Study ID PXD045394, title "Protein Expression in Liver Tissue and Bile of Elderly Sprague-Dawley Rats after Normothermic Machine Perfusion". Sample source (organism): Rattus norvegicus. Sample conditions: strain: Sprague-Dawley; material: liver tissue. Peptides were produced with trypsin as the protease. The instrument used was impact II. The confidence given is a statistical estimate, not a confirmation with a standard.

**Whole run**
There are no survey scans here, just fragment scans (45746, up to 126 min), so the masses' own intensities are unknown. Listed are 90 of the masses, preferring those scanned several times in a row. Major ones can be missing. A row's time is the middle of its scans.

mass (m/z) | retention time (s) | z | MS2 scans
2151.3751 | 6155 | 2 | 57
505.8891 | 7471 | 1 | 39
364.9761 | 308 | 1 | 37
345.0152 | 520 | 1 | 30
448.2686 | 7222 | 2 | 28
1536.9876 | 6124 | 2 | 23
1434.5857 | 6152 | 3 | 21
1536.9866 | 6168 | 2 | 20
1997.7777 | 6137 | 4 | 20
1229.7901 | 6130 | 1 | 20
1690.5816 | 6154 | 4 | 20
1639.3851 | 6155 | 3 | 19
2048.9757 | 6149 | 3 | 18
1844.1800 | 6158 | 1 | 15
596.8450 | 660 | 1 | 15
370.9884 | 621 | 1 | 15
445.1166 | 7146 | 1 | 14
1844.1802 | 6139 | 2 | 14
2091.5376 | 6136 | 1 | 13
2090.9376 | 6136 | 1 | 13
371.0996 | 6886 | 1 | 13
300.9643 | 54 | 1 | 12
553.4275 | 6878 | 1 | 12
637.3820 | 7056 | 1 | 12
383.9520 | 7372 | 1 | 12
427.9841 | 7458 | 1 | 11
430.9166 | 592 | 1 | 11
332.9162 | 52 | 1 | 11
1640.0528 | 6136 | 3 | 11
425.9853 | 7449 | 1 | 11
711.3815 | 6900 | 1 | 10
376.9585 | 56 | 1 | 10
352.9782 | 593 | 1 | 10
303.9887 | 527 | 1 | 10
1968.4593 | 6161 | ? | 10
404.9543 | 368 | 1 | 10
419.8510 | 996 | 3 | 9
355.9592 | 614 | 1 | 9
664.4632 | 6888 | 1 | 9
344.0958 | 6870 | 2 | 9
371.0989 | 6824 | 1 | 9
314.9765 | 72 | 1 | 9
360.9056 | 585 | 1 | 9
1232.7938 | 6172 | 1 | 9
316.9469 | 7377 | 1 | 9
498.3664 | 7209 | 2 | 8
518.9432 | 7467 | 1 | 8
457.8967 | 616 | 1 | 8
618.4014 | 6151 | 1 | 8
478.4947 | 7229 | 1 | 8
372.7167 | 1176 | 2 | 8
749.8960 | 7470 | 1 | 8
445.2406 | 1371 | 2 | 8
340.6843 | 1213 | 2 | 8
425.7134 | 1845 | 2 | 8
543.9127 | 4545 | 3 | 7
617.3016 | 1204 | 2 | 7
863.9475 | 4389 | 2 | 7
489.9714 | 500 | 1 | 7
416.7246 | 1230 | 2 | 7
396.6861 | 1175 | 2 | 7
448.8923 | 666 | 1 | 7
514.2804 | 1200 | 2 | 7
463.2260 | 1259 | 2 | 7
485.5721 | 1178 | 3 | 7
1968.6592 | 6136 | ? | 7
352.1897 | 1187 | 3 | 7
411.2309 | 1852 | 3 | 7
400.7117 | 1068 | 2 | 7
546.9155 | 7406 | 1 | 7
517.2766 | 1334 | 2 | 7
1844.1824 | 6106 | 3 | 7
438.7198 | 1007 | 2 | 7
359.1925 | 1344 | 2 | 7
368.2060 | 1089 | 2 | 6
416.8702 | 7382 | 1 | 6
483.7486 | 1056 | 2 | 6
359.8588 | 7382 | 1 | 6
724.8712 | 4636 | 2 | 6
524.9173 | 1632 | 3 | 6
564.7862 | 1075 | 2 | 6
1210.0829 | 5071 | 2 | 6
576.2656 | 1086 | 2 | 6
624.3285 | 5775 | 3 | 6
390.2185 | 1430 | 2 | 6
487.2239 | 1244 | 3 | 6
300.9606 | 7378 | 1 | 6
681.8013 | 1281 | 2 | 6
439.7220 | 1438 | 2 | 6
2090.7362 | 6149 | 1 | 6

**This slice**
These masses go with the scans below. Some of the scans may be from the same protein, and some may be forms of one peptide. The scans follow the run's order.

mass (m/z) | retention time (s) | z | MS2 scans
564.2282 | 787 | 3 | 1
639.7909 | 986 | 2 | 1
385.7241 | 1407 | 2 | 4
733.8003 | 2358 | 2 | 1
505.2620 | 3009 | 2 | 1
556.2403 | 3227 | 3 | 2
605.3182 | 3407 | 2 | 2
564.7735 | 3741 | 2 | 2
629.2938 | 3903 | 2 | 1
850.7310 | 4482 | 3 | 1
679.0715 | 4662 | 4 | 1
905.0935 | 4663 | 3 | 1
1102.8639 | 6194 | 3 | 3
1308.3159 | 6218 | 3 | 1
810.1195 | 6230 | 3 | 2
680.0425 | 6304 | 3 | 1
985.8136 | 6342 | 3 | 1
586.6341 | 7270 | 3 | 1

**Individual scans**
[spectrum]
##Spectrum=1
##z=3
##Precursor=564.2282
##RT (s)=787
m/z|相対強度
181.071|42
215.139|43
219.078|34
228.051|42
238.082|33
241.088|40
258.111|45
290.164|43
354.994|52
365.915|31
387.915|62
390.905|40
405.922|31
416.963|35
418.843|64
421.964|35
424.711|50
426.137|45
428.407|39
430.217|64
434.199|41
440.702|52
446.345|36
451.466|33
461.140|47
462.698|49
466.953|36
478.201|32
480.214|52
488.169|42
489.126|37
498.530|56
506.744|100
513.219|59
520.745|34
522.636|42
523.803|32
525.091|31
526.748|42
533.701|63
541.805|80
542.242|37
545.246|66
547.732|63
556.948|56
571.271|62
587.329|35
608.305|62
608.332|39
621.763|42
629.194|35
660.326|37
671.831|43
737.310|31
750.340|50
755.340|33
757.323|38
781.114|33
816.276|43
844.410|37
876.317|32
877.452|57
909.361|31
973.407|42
Peptide: no confident match

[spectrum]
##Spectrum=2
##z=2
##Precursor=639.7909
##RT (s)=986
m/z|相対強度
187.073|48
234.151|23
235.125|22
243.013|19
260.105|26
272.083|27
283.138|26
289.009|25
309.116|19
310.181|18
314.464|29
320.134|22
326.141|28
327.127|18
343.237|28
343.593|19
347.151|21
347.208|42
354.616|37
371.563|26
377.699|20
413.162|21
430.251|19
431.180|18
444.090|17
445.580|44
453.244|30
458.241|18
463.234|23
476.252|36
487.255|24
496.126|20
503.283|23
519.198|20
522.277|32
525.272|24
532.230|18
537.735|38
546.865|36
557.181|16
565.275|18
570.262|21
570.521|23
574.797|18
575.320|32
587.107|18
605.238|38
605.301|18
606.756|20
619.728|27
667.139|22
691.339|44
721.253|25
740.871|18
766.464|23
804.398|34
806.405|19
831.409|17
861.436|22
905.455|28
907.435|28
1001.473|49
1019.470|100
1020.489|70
Peptide: MQNTNDVETAR
Certainty: 99%
Other candidates: none in contention
From: Catenin beta-1 (Ctnnb1, Q9WU82)
Peaks accounted for: 260.105 b2, 347.208 y3, 458.241 y4-H2O, 476.252 y4, 565.275 y10-H2O 2+, 575.320 y5, 804.398 y7, 905.455 y8, 1001.473 y9-H2O, 1019.470 y9

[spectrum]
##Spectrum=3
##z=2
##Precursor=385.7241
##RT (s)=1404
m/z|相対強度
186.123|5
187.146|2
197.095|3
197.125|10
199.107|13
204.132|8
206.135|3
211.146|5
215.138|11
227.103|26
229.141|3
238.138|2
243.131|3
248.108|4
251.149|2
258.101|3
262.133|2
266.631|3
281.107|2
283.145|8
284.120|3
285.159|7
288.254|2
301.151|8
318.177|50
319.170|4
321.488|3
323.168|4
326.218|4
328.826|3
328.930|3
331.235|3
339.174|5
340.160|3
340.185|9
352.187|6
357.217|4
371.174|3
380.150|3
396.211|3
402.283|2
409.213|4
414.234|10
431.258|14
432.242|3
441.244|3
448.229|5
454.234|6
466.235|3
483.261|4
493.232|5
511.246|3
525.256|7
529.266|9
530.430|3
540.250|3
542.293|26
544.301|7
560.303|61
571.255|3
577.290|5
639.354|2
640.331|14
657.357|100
Peptide: IPELNGK
Certainty: 99%
Other candidates: none in contention
From: Glyceraldehyde-3-phosphate dehydrogenase (Gapdh, P04797) (or a close relative)
Peaks accounted for: 186.123 y2-H2O, 199.107 internal PE-CO, 204.132 y2, 211.146 b2, 215.138 internal EL-CO, 227.103 internal PE, 243.131 internal EL, 301.151 y3-NH3, 318.177 y3, 340.185 b3, 414.234 y4-NH3, 431.258 y4, 542.293 y5-H2O, 560.303 y5, 639.354 y6-H2O, 640.331 y6-NH3, 657.357 y6

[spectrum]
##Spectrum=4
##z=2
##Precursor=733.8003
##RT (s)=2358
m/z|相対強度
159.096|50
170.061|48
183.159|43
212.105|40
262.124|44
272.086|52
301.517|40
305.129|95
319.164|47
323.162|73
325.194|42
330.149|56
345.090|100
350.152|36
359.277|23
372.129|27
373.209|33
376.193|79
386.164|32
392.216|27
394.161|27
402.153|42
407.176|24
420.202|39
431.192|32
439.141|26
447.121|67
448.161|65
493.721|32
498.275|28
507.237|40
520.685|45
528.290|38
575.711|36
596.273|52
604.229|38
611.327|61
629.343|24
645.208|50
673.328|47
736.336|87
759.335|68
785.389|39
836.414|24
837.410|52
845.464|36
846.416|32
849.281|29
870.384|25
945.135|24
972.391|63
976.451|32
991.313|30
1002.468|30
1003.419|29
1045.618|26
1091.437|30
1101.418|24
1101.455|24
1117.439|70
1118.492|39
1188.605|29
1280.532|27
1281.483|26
Peptide: WYDNEYGYSNR
Certainty: 75%
Other candidates: none in contention
From: Glyceraldehyde-3-phosphate dehydrogenase (Gapdh, P04797), if the peptide is right
Peaks accounted for: 350.152 b2, 376.193 y3, 596.273 y5, 759.335 y6, 870.384 y7-H2O, 1117.439 y9, 1280.532 y10

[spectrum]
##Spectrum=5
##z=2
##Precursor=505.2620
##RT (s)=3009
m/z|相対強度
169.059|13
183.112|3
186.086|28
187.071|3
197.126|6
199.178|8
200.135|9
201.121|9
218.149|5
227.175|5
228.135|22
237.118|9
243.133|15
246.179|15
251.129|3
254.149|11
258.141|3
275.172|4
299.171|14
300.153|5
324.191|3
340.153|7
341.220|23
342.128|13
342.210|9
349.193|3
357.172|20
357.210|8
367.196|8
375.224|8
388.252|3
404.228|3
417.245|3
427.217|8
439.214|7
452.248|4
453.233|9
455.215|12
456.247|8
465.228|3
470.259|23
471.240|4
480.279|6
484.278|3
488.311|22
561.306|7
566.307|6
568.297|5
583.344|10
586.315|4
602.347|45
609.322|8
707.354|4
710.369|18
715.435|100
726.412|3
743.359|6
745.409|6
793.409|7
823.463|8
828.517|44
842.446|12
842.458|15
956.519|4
Peptide: DALTELGYK
Certainty: 80%
Other candidates: none in contention
From: Serine hydroxymethyltransferase (Shmt1, Q6TXG7), if the peptide is right
Peaks accounted for: 169.059 b2-H2O, 187.071 b2, 300.153 b3, 367.196 y3, 480.279 y4, 609.322 y5, 710.369 y6, 823.463 y7

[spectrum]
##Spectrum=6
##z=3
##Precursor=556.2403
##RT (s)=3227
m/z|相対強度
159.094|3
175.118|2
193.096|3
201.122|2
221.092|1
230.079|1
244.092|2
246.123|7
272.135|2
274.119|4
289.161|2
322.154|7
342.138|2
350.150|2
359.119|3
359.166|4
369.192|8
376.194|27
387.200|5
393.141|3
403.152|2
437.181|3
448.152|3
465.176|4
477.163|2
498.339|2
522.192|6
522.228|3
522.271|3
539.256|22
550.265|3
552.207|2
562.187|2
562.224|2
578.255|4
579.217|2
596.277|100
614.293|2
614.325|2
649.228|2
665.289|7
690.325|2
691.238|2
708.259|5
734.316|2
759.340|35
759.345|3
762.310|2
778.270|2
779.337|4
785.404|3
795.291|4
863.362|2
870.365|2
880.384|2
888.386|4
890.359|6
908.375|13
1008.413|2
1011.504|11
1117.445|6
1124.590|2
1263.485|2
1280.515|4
Peptide: ISWYDNEYGYSNR
Certainty: 99%
Other candidates: none in contention
From: Glyceraldehyde-3-phosphate dehydrogenase (Gapdh, P04797)
Peaks accounted for: 159.094 immonium W, 175.118 y1, 193.096 internal YG-CO, 201.122 b2, 221.092 internal YG, 244.092 internal NE, 246.123 internal SW-CO, 272.135 y2-NH3, 274.119 internal SW, 289.161 y2, 322.154 internal WY-CO, 350.150 internal WY, 359.119 internal DNE, 359.166 y3-NH3, 369.192 b3-H2O, 376.194 y3, 387.200 b3, 393.141 internal YDN, 437.181 internal SWY, 465.176 internal WYD, 522.228 y4-NH3, 522.271 a4, 539.256 y4, 550.265 b4, 552.207 internal SWYD, 579.217 internal WYDN, 596.277 y5, 665.289 b5, 759.340 y6, 762.310 b6-NH3, 779.337 b6, 870.365 y7-H2O, 880.384 a7, 888.386 y7, 890.359 b7-H2O, 908.375 b7, 1117.445 y9, 1263.485 y10-NH3, 1280.515 y10

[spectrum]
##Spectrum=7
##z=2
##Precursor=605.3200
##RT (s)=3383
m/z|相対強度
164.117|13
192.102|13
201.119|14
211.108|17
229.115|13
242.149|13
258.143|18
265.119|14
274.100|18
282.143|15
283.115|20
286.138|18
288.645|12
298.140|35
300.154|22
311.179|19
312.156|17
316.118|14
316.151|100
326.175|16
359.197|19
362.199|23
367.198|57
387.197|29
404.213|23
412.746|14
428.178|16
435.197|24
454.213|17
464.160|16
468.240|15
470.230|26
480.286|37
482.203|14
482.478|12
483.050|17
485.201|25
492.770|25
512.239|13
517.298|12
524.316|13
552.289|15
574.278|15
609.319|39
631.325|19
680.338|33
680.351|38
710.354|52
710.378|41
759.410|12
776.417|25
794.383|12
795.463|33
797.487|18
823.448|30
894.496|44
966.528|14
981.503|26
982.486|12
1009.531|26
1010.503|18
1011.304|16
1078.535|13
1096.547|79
Peptide: LSDALTELGYK
Certainty: 99%
Other candidates: none in contention
From: Serine hydroxymethyltransferase (Shmt1, Q6TXG7)
Peaks accounted for: 201.119 b2, 298.140 b3-H2O, 300.154 internal DAL, 316.151 b3, 367.198 y3, 480.286 y4, 609.319 y5, 710.378 y6, 823.448 y7, 894.496 y8, 1009.531 y9, 1078.535 y10-H2O, 1096.547 y10

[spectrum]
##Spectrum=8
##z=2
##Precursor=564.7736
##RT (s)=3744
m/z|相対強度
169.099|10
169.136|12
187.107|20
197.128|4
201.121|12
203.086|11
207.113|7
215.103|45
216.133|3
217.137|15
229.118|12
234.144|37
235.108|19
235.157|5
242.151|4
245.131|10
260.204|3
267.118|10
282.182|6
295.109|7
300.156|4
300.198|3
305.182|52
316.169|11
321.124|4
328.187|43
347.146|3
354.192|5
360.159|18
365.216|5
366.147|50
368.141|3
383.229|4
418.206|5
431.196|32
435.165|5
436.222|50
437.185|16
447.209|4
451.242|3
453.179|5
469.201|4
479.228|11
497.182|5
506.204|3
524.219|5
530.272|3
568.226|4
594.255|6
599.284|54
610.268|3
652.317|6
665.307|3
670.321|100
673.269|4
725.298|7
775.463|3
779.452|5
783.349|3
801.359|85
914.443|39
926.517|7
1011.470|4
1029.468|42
Peptide: VDLMAYMASK
Certainty: 99%
Other candidates: none in contention
From: Glyceraldehyde-3-phosphate dehydrogenase (Gapdh, P04797)
Peaks accounted for: 187.107 a2, 203.086 internal MA, 207.113 internal AY-CO, 215.103 b2, 216.133 y2-H2O, 217.137 internal LM-CO, 229.118 internal DL, 234.144 y2, 235.108 internal AY, 245.131 internal LM, 267.118 internal YM-CO, 295.109 internal YM, 305.182 y3, 316.169 internal LMA, 328.187 b3, 360.159 internal DLM, 366.147 internal MAY, 418.206 y4-H2O, 431.196 internal DLMA, 436.222 y4, 437.185 internal AYMA, 453.179 internal YMAS, 479.228 internal LMAY, 530.272 b5, 599.284 y5, 652.317 y6-H2O, 670.321 y6, 783.349 y7-H2O, 801.359 y7, 914.443 y8, 1011.470 y9-H2O, 1029.468 y9

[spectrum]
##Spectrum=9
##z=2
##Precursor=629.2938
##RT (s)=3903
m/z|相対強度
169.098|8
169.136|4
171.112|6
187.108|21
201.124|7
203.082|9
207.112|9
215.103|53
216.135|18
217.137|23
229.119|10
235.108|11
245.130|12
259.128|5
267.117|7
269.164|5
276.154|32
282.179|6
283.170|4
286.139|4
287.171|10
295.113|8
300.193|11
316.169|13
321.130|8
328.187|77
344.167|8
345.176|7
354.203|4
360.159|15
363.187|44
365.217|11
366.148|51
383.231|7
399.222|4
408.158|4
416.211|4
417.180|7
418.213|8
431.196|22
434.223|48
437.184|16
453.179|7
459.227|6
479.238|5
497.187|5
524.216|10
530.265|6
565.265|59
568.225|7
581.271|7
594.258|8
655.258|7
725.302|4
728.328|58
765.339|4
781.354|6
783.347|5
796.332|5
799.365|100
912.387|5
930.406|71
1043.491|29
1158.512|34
Against scan 8, the neutral mass is about 129.04 Da heavier. The peaks in common include scan 8's b2, b3 and b5. Moved by the same mass: that scan's y2 to 363.187 (y3 here), y3 to 434.223 (y4 here), y4 to 565.265 (y5 here), y5 to 728.328 (y6 here), y6 to 799.365 (y7 here).
Peptide: VDLMAYMASKE
Certainty: 99%
Other candidates: none in contention
From: Glyceraldehyde-3-phosphate dehydrogenase (Gapdh, P04797)
Peaks accounted for: 187.108 a2, 201.124 internal DL-CO, 207.112 internal AY-CO, 215.103 b2, 216.135 internal SK, 217.137 internal LM-CO, 229.119 internal DL, 235.108 internal AY, 245.130 internal LM, 259.128 y2-NH3, 267.117 internal YM-CO, 276.154 y2, 287.171 internal ASK, 295.113 internal YM, 300.193 a3, 316.169 internal LMA, 328.187 b3, 345.176 y3-H2O, 360.159 internal DLM, 363.187 y3, 366.148 internal MAY, 416.211 y4-H2O, 418.213 internal MASK, 431.196 internal DLMA, 434.223 y4, 437.184 internal AYMA, 453.179 internal YMAS, 459.227 b4, 497.187 internal MAYM, 530.265 b5, 565.265 y5, 728.328 y6, 781.354 y7-H2O, 799.365 y7, 930.406 y8, 1043.491 y9, 1158.512 y10

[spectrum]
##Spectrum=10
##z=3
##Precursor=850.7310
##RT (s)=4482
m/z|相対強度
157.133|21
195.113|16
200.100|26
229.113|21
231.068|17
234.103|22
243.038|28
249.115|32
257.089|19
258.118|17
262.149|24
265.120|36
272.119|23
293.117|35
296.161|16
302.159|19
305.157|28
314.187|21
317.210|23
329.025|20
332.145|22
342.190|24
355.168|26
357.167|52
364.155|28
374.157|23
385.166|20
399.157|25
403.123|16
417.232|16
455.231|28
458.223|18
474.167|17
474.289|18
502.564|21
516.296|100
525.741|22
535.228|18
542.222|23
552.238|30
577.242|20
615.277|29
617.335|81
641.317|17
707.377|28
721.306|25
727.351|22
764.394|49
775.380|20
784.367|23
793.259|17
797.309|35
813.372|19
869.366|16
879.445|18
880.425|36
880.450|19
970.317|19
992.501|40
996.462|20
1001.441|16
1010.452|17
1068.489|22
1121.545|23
Peptide: ITYHPDGPEGQAYEIDFTPPFR
Certainty: 90%
Other candidates: none in contention
From: Lysine--tRNA ligase (Kars1, Q5XIM7)
Peaks accounted for: 296.161 internal TPP, 305.157 y2-NH3, 355.168 b6-H2O 2+, 516.296 y4, 617.335 y5, 727.351 b6, 764.394 y6, 784.367 b7, 879.445 y7, 880.450 y7 isotope, 992.501 y8, 1010.452 b9, 1121.545 y9

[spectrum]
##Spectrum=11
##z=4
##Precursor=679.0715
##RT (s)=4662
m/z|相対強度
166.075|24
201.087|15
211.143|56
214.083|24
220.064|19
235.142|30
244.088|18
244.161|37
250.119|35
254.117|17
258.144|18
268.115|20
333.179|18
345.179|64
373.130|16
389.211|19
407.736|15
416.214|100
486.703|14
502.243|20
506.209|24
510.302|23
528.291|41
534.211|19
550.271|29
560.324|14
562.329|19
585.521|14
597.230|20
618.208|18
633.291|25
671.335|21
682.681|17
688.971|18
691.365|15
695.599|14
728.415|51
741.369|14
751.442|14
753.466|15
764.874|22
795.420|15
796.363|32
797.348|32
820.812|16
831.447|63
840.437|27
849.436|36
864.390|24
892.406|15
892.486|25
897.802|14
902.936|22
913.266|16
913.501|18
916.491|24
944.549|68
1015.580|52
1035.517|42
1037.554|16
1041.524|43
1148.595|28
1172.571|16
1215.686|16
Peptide: VYPDTGYINYDQLEENASLFHPK
Certainty: 90%
Other candidates: none in contention
From: Serine hydroxymethyltransferase (Shmt1, Q6TXG7)
Peaks accounted for: 235.142 a2, 244.161 y2, 528.291 y4, 633.291 b6, 728.415 y6, 796.363 b7, 902.936 y15 2+, 913.501 y8

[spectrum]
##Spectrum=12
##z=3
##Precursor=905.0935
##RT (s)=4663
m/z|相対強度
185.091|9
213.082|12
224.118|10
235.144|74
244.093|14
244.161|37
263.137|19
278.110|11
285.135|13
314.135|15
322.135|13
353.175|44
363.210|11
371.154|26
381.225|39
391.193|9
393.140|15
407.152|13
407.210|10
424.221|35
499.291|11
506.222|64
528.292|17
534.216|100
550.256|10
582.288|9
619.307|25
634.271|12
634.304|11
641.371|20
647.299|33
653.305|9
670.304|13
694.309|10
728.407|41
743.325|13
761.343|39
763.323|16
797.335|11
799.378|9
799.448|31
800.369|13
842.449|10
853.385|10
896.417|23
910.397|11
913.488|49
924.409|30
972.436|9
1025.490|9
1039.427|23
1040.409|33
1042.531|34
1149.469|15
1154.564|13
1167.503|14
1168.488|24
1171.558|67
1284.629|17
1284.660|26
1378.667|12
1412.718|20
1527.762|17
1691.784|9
Same neutral mass as scan 11, in a different charge state and at about the same time. The peaks in common include that scan's y2, y4, y6 and y8.
Peptide: VYPDTGYINYDQLEENASLFHPK
Certainty: 99%
Other candidates: none in contention
From: Serine hydroxymethyltransferase (Shmt1, Q6TXG7)
Peaks accounted for: 235.144 a2, 244.161 y2, 263.137 b2, 314.135 internal PDT, 363.210 y3-H2O, 371.154 internal PDTG, 381.225 y3, 393.140 internal NYD, 407.152 internal YDQ, 506.222 internal INYD, 528.292 y4, 534.216 internal PDTGY, 641.371 y5, 647.299 internal PDTGYI, 728.407 y6, 799.448 y7, 913.488 y8, 1025.490 y9-NH3, 1042.531 y9, 1154.564 y10-NH3, 1171.558 y10, 1284.660 y11, 1412.718 y12, 1527.762 y13

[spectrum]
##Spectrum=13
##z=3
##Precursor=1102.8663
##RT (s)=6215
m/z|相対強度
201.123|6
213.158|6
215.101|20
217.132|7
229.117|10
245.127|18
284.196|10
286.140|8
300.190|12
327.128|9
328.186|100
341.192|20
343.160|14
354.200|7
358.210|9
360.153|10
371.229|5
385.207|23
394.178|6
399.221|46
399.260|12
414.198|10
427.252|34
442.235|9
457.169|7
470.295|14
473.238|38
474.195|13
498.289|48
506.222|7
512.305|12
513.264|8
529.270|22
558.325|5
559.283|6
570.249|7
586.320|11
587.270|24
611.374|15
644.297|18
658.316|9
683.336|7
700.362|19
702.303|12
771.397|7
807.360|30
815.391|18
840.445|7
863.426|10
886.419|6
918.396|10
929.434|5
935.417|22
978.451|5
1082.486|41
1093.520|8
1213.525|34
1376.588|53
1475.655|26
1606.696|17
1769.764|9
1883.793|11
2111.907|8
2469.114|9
Peptide: VDIVAINDPFINLNYM[Oxidation]VYIFQYDSTHGK via the M+1 peak
Certainty: 75%
Other candidates: VDIVAINDPFIDLNYM[Oxidation]VYM[Oxidation]LQYDSTHGK, probability 15%
More than one sequence is compatible with the scan.
Peaks accounted for (top candidate): 215.101 b2, 284.196 internal IVA, 300.190 a3, 327.128 internal NDP, 328.186 b3, 341.192 y3, 343.160 internal IND, 358.210 internal PFI, 360.153 internal DPF, 399.221 internal DIVA, 399.260 a4, 414.198 internal AIND, 427.252 b4, 442.235 y4, 470.295 a5, 473.238 internal DPFI, 474.195 internal NDPF, 498.289 b5, 529.270 y5, 611.374 b6, 644.297 y6, 807.360 y7, 840.445 b8, 918.396 y8-NH3, 935.417 y8, 1082.486 y9

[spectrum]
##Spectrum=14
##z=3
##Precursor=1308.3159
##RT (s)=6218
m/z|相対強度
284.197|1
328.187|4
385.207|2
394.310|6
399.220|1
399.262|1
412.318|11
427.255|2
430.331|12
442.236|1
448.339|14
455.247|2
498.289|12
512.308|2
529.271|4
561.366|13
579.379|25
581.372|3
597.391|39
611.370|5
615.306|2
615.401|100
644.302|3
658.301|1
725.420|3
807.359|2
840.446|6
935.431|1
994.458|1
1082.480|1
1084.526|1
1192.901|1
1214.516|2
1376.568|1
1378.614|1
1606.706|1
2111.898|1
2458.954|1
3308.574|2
Peptide: VDIVAINDPFIDLNYMVYMLQYDSTHGKFNGTVK via the M+2 peak
Certainty: 45%
Other candidates: VDIVAINDPFIDLNYMVYMLQYDSTHGKFN[Deamidated]GTVK via the M+1 peak, probability 10%
Deamidation and a 13C precursor both add about 1 Da.
From: a variant or close relative of Glyceraldehyde-3-phosphate dehydrogenase (Gapdh, P04797), if the peptide is right
Peaks accounted for (top candidate): 328.187 b3, 399.262 a4, 427.255 b4, 498.289 b5, 611.370 b6, 725.420 b7, 840.446 b8

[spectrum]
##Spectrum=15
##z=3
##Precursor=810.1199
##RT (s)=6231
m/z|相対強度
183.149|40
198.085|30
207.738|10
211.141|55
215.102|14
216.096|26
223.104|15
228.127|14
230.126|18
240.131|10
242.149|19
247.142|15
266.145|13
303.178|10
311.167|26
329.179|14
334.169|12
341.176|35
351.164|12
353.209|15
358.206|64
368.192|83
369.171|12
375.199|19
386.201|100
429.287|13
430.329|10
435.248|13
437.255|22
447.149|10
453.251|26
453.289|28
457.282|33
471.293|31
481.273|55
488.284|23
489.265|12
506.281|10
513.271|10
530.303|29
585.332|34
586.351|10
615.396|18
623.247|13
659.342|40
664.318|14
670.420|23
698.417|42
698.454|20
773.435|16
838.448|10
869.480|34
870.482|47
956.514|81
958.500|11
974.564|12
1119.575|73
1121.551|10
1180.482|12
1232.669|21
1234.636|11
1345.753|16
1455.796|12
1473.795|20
Peptide: GLNTIPLFVQLLYSPIENIQR
Certainty: 99%
Other candidates: none in contention
From: Catenin beta-1 (Ctnnb1, Q9WU82)
Peaks accounted for: 303.178 y2, 329.179 internal LNT, 358.206 a4, 368.192 b4-H2O, 369.171 b4-NH3, 375.199 internal FVQ, 386.201 b4, 435.248 y7 2+, 457.282 internal PLFV, 471.293 internal IPLF, 481.273 b5-H2O, 488.284 internal LFVQ, 513.271 y4-NH3, 530.303 y4, 659.342 y5, 698.417 internal PLFVQL, 869.480 y7, 956.514 y8, 1119.575 y9, 1232.669 y10, 1345.753 y11, 1455.796 b13-NH3, 1473.795 y12

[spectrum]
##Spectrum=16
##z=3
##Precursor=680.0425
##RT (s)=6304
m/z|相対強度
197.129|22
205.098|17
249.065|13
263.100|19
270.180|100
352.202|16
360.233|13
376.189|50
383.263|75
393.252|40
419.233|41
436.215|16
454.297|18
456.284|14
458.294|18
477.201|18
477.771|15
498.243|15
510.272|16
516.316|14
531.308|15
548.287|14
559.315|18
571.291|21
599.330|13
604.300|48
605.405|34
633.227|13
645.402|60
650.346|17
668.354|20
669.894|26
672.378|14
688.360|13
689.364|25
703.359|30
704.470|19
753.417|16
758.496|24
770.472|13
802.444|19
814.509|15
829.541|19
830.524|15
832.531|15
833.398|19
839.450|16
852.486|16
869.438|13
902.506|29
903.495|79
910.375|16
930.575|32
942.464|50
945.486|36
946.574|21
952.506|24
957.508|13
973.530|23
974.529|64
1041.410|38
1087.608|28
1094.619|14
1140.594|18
Peptide: FDLLDVLEFNQVVIFVK
Certainty: 99%
Other candidates: none in contention
From: Spliceosome RNA helicase Ddx39b (Ddx39b, Q63413) (or a close relative)
Peaks accounted for: 197.129 y3 2+, 263.100 b2, 376.189 b3, 393.252 y3, 604.300 b5, 605.405 y5, 703.359 b6, 704.470 y6, 832.531 y7, 945.486 b8, 946.574 y8

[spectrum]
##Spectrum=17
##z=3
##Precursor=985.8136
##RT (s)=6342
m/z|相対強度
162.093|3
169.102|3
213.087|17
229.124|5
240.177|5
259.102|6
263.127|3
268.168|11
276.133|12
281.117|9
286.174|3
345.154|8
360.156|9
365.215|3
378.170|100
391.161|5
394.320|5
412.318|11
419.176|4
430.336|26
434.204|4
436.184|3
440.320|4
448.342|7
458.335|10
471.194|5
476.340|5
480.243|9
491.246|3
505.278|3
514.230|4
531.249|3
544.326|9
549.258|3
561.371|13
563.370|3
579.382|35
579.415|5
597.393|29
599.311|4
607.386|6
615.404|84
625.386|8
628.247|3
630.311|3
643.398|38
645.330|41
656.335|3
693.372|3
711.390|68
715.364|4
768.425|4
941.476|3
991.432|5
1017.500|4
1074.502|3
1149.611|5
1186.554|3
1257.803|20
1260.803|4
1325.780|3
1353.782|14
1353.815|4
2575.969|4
Peptide: FQSAVAALREEVENFASNFSLPGLPDF
Certainty: 60%
Other candidates: none in contention
From: Serine hydroxymethyltransferase (Shmt1, Q6TXG7), if the peptide is right
Peaks accounted for: 268.168 internal LPG, 276.133 b2, 281.117 y2, 345.154 b3-H2O, 360.156 y3-H2O, 378.170 y3, 391.161 internal ENF, 434.204 b4, 436.184 internal SNFS, 491.246 y4, 645.330 y6

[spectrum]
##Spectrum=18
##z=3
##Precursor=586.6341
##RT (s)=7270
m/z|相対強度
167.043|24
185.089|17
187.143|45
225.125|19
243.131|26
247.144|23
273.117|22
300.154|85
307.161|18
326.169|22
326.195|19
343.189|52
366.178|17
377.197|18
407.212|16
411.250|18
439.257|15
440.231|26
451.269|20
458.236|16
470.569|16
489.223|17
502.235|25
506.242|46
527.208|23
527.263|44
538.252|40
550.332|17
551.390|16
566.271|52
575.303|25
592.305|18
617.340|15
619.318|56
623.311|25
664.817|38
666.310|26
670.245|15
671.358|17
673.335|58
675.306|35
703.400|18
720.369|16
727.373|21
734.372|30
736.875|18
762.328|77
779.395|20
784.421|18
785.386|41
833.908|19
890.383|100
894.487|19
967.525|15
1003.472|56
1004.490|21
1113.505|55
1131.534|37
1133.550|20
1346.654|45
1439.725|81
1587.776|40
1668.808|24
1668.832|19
Peptide: GIELTLQIQSHMTMR
Certainty: 99%
Other candidates: none in contention
From: Serine hydroxymethyltransferase (Shmt1, Q6TXG7)
Peaks accounted for: 300.154 b3, 407.212 y3, 502.235 y8 2+, 538.252 y4, 566.271 y9 2+, 664.817 y11-NH3 2+, 673.335 y11 2+, 675.306 y5, 762.328 y6, 785.386 y13-H2O 2+, 890.383 y7, 1003.472 y8, 1113.505 y9-H2O, 1131.534 y9, 1587.776 y13

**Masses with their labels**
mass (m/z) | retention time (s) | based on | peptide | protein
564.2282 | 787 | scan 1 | unknown | -
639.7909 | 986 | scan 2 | MQNTNDVETAR | Ctnnb1
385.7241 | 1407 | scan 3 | IPELNGK | Gapdh (or a close relative)
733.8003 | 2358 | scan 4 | WYDNEYGYSNR (uncertain) | Gapdh, if the peptide is right
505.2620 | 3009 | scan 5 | DALTELGYK (uncertain) | Shmt1, if the peptide is right
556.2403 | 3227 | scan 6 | ISWYDNEYGYSNR | Gapdh
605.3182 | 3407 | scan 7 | LSDALTELGYK | Shmt1
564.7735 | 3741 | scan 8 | VDLMAYMASK | Gapdh
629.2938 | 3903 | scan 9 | VDLMAYMASKE | Gapdh
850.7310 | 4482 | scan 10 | ITYHPDGPEGQAYEIDFTPPFR | Kars1
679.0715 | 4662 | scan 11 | VYPDTGYINYDQLEENASLFHPK | Shmt1
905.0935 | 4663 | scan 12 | VYPDTGYINYDQLEENASLFHPK | Shmt1
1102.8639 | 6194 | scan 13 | VDIVAINDPFINLNYM[Oxidation]VYIFQYDSTHGK via the M+1 peak (uncertain) | -
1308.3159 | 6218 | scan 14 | VDIVAINDPFIDLNYMVYMLQYDSTHGKFNGTVK via the M+2 peak (only a guess) | a variant or close relative of Gapdh, if the peptide is right
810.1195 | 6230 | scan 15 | GLNTIPLFVQLLYSPIENIQR | Ctnnb1
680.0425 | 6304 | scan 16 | FDLLDVLEFNQVVIFVK | Ddx39b (or a close relative)
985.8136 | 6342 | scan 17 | FQSAVAALREEVENFASNFSLPGLPDF (uncertain) | Shmt1, if the peptide is right
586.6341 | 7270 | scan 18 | GIELTLQIQSHMTMR | Shmt1

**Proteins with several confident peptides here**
- Scans 2 and 15: 2 peptides of Catenin beta-1 (Ctnnb1, Q9WU82). These scans cover residues 202-212 and 592-612 of its 781 residues.
- Scans 3, 6, 8 and 9: 4 peptides of Glyceraldehyde-3-phosphate dehydrogenase (Gapdh, P04797). These scans cover residues 219-225, 309-321 and 323-333 of its 333 residues. 1 of the peptides could also come from a close relative. Scans 4 and 14 may belong here too.
- Scans 7, 11, 12 and 18: 3 peptides of Serine hydroxymethyltransferase (Shmt1, Q6TXG7). These scans cover residues 371-393, 535-545 and 625-639 of its 681 residues. Scans 5 and 17 may belong here too.